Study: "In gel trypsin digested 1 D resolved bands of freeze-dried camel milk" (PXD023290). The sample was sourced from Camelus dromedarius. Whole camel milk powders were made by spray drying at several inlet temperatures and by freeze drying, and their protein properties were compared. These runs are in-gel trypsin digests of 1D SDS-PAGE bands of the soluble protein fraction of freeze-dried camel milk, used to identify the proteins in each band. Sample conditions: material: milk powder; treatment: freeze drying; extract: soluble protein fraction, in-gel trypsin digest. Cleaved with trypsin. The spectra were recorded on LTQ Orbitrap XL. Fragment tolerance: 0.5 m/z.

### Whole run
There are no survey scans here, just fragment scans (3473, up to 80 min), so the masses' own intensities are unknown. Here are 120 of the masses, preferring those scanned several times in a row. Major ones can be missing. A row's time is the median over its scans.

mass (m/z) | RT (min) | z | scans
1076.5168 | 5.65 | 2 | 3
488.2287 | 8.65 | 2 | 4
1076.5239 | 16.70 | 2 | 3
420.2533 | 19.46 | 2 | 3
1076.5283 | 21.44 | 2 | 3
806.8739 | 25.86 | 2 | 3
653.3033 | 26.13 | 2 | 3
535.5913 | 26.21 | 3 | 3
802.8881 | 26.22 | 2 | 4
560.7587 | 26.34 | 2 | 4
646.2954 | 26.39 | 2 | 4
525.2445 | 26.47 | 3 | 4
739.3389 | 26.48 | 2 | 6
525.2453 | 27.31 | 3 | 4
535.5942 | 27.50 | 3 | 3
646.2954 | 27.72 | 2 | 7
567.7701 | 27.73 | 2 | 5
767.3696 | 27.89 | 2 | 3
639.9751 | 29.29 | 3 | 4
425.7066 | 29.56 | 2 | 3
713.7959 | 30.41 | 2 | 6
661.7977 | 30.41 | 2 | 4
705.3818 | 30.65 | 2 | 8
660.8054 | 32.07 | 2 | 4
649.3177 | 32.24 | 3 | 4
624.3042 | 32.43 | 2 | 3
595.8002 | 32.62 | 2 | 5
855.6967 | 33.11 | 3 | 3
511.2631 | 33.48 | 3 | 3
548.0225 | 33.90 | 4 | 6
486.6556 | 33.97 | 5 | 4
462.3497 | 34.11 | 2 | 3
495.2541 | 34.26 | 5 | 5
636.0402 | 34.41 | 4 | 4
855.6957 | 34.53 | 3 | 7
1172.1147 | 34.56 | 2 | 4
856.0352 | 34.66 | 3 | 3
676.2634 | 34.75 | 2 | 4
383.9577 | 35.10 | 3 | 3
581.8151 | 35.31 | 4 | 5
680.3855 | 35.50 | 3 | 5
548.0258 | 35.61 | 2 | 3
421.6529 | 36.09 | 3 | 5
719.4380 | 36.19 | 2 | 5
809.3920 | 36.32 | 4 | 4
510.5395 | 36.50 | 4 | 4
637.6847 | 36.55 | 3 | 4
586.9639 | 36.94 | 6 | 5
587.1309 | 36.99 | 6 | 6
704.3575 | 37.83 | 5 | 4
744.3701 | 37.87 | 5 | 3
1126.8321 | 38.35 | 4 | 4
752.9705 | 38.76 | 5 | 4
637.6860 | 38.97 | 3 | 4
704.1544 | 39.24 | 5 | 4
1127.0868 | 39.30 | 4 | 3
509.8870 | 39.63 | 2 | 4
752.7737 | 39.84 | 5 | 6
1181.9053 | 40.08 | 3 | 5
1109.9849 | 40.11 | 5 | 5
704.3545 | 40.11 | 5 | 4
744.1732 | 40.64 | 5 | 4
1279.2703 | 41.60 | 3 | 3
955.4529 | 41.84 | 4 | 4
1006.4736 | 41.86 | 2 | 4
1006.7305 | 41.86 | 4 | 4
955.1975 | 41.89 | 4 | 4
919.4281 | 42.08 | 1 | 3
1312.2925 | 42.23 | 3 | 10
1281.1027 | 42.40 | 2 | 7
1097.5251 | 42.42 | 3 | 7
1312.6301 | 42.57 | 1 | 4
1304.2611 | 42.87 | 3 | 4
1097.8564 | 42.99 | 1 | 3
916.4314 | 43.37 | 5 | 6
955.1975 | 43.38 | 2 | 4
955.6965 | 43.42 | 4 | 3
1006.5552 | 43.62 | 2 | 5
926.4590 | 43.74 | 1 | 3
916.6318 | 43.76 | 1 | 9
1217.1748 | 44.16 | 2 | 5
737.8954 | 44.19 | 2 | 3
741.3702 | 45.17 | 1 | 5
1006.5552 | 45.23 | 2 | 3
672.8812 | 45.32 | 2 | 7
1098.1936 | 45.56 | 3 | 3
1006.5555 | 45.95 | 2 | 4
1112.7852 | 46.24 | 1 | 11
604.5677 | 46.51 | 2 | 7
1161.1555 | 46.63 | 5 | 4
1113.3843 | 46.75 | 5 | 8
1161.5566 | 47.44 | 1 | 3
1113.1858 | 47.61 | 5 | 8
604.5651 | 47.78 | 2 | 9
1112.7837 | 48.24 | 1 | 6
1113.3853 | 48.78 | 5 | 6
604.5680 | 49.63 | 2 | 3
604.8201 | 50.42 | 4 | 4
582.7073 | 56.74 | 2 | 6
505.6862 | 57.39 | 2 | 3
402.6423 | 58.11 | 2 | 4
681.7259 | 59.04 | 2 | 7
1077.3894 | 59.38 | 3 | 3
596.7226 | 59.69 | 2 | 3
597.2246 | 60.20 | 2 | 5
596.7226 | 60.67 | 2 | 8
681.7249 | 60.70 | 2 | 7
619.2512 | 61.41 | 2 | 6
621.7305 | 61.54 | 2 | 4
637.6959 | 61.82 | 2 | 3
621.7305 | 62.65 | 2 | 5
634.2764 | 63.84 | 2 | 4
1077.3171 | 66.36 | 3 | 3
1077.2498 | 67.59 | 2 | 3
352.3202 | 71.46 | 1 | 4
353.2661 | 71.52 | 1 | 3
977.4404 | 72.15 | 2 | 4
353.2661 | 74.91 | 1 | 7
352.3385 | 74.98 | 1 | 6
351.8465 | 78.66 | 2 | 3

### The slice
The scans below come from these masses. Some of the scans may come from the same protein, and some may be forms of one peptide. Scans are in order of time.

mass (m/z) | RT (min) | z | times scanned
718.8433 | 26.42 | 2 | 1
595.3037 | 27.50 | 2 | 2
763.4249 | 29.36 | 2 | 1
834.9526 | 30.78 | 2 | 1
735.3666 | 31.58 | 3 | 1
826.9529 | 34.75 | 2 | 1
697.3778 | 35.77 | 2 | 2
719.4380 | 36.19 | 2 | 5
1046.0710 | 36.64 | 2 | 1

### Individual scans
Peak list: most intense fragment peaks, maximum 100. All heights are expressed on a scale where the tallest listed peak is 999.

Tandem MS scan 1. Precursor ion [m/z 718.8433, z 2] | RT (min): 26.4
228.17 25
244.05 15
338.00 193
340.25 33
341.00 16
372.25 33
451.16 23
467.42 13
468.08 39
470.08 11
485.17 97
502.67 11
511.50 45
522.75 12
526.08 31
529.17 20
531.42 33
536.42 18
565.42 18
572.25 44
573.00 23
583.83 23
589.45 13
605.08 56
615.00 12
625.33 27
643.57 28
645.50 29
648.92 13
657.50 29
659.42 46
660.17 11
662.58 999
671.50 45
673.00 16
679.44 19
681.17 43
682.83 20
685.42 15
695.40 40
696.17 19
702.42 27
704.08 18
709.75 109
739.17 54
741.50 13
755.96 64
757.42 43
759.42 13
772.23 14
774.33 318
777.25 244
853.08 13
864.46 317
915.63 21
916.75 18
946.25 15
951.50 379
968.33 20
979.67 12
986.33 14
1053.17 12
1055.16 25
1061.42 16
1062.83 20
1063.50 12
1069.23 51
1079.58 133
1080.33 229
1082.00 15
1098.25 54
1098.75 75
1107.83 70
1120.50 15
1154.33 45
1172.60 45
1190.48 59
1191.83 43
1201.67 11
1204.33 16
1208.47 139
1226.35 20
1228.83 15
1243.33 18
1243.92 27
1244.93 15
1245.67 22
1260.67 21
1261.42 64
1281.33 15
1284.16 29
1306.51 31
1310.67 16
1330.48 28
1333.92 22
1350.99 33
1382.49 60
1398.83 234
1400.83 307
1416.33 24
Matched peaks: 338.00 -> y2 +YR | 451.16 -> y3 +L | 662.58 -> y5 +PN | 777.25 -> y6 +D | 864.46 -> y7 +S | 951.50 -> y8 +S | 1079.58 -> y9 +Q | 1208.47 -> y10 +E | 228.17 -> b2 +LN | 485.17 -> b4 +EQ | 572.25 -> b5 +S | 659.42 -> b6 +S | 774.33 -> b7 +D | 1261.42 -> b11 | 1190.48 -> y10-18 | 340.25 -> b3-17 | 468.08 -> b4-17 | 757.42 -> b7-17 | 1080.33 -> b10-18
Suggested sequence: LNEQSSDPNLYR picked at isotope +1
Assignment confidence: secure
Source protein: Antibacterial peptide PMAP-23 (Cadr_000020296, A0A5N4CYT8)

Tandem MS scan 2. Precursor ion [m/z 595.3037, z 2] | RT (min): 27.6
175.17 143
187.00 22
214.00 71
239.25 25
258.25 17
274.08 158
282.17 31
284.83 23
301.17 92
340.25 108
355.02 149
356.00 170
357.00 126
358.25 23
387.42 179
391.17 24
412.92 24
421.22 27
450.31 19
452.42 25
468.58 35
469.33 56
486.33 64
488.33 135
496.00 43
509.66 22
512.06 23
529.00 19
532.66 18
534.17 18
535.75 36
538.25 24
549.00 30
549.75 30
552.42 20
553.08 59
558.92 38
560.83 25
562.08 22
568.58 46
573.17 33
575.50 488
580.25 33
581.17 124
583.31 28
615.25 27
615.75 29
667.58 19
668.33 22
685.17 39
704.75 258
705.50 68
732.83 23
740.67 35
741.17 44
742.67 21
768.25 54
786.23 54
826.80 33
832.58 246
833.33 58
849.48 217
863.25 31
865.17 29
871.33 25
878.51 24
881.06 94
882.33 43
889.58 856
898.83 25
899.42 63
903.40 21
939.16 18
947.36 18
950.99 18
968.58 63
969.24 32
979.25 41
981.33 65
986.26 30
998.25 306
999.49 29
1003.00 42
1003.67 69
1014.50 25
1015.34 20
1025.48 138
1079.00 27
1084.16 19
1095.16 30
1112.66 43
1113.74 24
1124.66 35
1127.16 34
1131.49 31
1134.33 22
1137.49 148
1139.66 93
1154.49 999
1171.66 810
Matched peaks: 175.17 -> y1 +R | 274.08 -> y2 +V | 387.42 -> y3 +L | 488.33 -> y4 +T | 575.50 -> y5 +S | 704.75 -> y6 +E | 832.58 -> y7 +Q | 889.58 -> y8 +G | 1003.67 -> y9 +N | 301.17 -> b2 +WN | 358.25 -> b3 +G | 486.33 -> b4 +Q | 615.25 -> b5 +E | 340.25 -> b3-18 | 469.33 -> b4-17 | 899.42 -> b8-17
Suggested sequence: WNGQESTLVR
Assignment confidence: secure
Source protein: Fatty acid-binding protein (Cadr_000013537, A0A5N4DBU0)

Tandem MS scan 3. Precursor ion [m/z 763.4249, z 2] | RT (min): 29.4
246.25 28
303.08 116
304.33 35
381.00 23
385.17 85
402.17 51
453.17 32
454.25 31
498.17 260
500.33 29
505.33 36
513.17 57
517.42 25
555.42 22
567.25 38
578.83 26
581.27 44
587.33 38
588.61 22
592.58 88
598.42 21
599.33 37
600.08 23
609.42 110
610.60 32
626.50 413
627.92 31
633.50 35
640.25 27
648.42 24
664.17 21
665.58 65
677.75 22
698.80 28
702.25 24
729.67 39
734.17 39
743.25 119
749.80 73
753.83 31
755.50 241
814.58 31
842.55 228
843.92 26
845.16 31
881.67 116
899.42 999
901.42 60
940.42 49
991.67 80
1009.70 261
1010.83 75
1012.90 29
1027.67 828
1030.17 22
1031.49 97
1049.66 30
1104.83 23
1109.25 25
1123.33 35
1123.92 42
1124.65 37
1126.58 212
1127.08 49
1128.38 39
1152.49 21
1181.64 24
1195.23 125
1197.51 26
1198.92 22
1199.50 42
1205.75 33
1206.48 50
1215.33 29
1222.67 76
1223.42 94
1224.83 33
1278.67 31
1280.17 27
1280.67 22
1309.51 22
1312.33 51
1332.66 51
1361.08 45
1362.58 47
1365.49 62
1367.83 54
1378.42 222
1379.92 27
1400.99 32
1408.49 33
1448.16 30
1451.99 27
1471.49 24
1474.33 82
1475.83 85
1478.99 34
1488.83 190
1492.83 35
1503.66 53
Matched peaks: 246.25 -> y2 +VK | 303.08 -> y3 +G | 402.17 -> y4 +V | 587.33 -> y6 +AN | 755.50 -> y8 +PA | 842.55 -> y9 +S | 899.42 -> y10 +G | 1027.67 -> y11 +Q | 1126.58 -> y12 +V | 498.17 -> b5 | 626.50 -> b6 +Q | 1009.70 -> b11 | 1222.67 -> b13 +NV | 385.17 -> y4-17 | 609.42 -> b6-17 | 991.67 -> b11-18 | 598.42 -> a6 | 610.60 -> b6-17 13C | 1010.83 -> b11 13C
Suggested sequence: VLDAVQGSPAANVGVK picked at isotope +1
Assignment confidence: secure
Source protein: Transthyretin (Cadr_000028486, A0A5N4CHF9)

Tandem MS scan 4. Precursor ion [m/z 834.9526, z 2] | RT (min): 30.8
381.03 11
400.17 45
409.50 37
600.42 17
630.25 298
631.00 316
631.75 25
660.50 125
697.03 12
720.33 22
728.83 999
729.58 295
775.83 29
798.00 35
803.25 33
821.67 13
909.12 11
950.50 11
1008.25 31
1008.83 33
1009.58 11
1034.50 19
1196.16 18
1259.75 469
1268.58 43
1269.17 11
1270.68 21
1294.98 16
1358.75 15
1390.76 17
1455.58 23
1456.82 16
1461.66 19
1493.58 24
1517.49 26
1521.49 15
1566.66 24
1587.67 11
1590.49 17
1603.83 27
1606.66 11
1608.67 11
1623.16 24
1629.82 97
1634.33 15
Matched peaks: 400.17 -> y3 +PQR | 660.50 -> y5 +PY | 1259.75 -> y10 | 630.25 -> y10^2 | 1455.58 -> y12 +PV | 728.83 -> y12^2 | 1008.25 -> b9 | 1268.58 -> b11 +PY | 1493.58 -> b13 +PQ
Suggested sequence: VLPVPQQM(+15.99)VPYPQR picked at isotope +1
Assignment confidence: secure
Source protein: Beta-casein (CSN2, Q9TVD0)

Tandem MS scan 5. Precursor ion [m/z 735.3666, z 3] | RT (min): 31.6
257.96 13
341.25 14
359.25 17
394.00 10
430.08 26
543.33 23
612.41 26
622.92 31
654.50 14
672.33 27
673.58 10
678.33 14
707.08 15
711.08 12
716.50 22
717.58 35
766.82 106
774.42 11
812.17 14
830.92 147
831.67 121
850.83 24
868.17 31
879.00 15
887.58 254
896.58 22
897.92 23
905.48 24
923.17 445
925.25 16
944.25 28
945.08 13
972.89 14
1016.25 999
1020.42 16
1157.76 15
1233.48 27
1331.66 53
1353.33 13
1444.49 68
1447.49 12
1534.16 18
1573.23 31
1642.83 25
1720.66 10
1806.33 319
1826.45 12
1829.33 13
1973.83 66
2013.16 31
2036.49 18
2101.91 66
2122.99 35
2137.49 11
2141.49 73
Matched peaks: 612.41 -> y5 | 1331.66 -> y12 | 1444.49 -> y13 +I | 766.82 -> y14^2 +S | 830.92 -> y15^2 +E | 887.58 -> y16^2 +L | 923.17 -> y17^2 +A | 1973.83 -> y18 +E | 1016.25 -> y19^2 +G | 2101.91 -> y20 +A | 430.08 -> b5 | 543.33 -> b6 +L | 672.33 -> b7 +E | 1642.83 -> y15-18
Suggested sequence: TAGEALESISSSEESITHINK picked at isotope +1
Assignment confidence: secure
Source protein: Beta-casein (CSN2, Q9TVD0)

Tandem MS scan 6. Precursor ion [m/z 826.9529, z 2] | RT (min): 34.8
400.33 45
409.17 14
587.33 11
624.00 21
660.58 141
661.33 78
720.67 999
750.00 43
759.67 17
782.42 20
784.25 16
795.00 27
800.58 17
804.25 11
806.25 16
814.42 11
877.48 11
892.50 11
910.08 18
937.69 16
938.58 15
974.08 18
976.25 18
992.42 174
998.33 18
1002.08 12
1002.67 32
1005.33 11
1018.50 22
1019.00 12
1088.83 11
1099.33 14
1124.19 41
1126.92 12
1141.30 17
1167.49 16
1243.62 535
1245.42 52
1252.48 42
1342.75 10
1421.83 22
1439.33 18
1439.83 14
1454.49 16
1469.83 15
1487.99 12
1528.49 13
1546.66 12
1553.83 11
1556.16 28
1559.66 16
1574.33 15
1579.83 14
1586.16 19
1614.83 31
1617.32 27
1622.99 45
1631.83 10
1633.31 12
Matched peaks: 400.33 -> y3 +PQR | 660.58 -> y5 +PY | 1018.50 -> y8 +QMV | 1243.62 -> y10 +PQ | 720.67 -> y12^2 +PV | 992.42 -> b9 | 1252.48 -> b11 +PY | 1421.83 -> y12-18
Suggested sequence: VLPVPQQMVPYPQR picked at isotope +1
Assignment confidence: secure
Source protein: Beta-casein (CSN2, Q9TVD0)

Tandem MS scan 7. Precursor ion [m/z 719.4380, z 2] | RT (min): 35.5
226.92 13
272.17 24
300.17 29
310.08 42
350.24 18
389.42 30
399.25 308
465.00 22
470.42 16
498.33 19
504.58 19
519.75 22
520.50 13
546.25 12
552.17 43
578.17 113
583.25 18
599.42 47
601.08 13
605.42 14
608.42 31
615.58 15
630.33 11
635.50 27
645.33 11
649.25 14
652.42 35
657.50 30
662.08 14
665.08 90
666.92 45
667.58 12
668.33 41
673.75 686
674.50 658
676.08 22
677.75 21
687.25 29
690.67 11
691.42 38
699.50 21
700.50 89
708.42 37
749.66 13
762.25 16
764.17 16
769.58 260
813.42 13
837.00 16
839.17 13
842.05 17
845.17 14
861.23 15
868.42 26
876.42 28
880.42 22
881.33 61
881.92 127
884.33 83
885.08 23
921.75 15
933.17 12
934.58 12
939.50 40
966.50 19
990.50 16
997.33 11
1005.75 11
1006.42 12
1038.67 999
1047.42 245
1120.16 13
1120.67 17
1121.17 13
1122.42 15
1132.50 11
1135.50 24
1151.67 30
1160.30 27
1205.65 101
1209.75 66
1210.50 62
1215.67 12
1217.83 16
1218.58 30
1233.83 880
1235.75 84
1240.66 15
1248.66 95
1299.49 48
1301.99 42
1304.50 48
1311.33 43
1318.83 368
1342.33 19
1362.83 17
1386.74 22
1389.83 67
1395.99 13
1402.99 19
Matched peaks: 399.25 -> y4 | 708.42 -> y7 +PLV | 939.50 -> b9 | 1038.67 -> b10 +V | 1135.50 -> b11 +P | 674.50 -> b13^2 +VI | 1248.66 -> y12-18
Suggested sequence: GLHPVPQPLVPVIA picked at isotope +1
Assignment confidence: secure
Source protein: Beta-casein (CSN2, Q9TVD0)

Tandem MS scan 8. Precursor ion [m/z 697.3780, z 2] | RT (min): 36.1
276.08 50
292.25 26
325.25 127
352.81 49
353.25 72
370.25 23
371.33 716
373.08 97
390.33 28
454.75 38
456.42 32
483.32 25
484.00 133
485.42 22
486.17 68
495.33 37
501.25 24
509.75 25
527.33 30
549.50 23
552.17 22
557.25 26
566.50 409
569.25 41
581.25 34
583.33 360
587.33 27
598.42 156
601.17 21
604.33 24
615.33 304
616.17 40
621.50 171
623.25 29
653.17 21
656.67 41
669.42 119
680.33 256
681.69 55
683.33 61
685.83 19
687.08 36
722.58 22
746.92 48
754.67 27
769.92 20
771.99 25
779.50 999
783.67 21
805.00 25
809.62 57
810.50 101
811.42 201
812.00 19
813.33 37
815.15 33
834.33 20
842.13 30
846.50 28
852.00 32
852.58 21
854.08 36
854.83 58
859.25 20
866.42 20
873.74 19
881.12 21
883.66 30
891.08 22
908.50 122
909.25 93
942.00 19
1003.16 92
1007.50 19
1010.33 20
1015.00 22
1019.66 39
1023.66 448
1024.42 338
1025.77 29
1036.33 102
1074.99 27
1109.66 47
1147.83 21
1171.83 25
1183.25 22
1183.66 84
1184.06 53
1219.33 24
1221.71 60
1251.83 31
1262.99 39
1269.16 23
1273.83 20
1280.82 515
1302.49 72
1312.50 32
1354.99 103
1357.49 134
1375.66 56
Matched peaks: 371.33 -> y3 +PVR | 583.33 -> y5 +PD | 779.50 -> y7 +PV | 1183.66 -> y10 +FQE | 1280.82 -> y11 +P | 615.33 -> b5 | 811.42 -> b7 +PV | 1023.66 -> b9 +PD | 353.25 -> y3-18 | 598.42 -> b5-17 | 587.33 -> a5 | 908.50 -> y8 or b8 | 616.17 -> b5 13C
Suggested sequence: LPFQEPVPDPVR
Assignment confidence: secure
Source protein: Beta-casein (CSN2, Q9TVD0)

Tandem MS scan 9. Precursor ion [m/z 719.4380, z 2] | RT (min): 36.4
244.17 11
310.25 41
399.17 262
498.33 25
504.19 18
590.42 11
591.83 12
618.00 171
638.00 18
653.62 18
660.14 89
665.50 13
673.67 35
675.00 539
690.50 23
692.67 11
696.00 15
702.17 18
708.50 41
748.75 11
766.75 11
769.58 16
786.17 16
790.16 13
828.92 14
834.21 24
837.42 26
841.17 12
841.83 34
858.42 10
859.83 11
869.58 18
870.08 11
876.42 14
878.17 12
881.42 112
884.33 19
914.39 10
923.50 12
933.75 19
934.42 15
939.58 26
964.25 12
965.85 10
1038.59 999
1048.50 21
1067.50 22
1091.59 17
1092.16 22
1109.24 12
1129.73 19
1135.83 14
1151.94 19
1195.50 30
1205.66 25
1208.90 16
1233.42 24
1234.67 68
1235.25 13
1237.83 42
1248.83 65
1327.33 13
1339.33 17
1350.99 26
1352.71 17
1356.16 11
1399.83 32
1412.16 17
Matched peaks: 399.17 -> y4 | 498.33 -> y5 +V | 708.50 -> y7 +PL | 939.58 -> b9 | 1038.59 -> b10 +V | 1234.67 -> b12 +PV | 618.00 -> b12^2 | 1248.83 -> y12-18
Suggested sequence: GLHPVPQPLVPVIA picked at isotope +1
Assignment confidence: secure
Source protein: Beta-casein (CSN2, Q9TVD0)

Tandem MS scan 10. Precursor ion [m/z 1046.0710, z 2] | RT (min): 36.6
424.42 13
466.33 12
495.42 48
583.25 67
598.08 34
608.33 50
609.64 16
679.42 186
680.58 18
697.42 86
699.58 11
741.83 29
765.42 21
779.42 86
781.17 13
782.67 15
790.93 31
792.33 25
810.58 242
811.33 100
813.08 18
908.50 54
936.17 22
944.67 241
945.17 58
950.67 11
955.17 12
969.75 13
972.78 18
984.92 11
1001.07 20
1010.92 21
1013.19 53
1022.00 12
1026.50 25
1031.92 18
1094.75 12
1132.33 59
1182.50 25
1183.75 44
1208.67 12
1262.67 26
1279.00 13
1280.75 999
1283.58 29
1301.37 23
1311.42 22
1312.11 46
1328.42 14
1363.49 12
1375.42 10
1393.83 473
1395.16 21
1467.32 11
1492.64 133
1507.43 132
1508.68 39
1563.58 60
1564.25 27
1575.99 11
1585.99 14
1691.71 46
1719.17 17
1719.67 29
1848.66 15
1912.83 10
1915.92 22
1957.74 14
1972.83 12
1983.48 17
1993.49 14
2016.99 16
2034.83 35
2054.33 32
Matched peaks: 583.25 -> y5 | 779.42 -> y7 +PV | 908.50 -> y8 +E | 1183.75 -> y10 +FQ | 1280.75 -> y11 +P | 1393.83 -> y12 +L | 1492.64 -> y13 +V | 944.67 -> y17^2 | 598.08 -> b6 | 697.42 -> b7 +V | 810.58 -> b8 +L | 1182.50 -> b11 +PFQ | 1719.67 -> b16 | 1915.92 -> b18 +PV | 1262.67 -> y11-18 | 1001.07 -> y18-18^2 | 679.42 -> b7-18 | 792.33 -> b8-18 | 1026.50 -> a10 | 1283.58 -> a12 | 680.58 -> b7-18 13C
Suggested sequence: AMPVQAVLPFQEPVPDPVR picked at isotope +1
Assignment confidence: probable
Source protein: Beta-casein (CSN2, Q9TVD0)

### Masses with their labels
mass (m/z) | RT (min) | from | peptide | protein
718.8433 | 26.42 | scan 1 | LNEQSSDPNLYR picked at isotope +1 | Antibacterial peptide PMAP-23 (A0A5N4CYT8)
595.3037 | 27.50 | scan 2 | WNGQESTLVR | Fatty acid-binding protein (A0A5N4DBU0)
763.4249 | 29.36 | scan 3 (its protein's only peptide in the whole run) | VLDAVQGSPAANVGVK picked at isotope +1 | Transthyretin (A0A5N4CHF9) (rests on one peptide)
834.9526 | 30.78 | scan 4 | VLPVPQQM(+15.99)VPYPQR picked at isotope +1 | CSN2
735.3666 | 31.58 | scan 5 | TAGEALESISSSEESITHINK picked at isotope +1 | CSN2
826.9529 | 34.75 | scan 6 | VLPVPQQMVPYPQR picked at isotope +1 | CSN2
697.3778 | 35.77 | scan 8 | LPFQEPVPDPVR | CSN2
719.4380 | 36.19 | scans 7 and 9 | GLHPVPQPLVPVIA picked at isotope +1 | CSN2
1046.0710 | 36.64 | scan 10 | AMPVQAVLPFQEPVPDPVR picked at isotope +1 | CSN2

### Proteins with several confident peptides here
- Scans 4, 5, 6, 7, 8, 9 and 10: 5 peptides of Beta-casein (CSN2, Q9TVD0). These scans cover residues 23-43 and 186-232 of its 232 residues.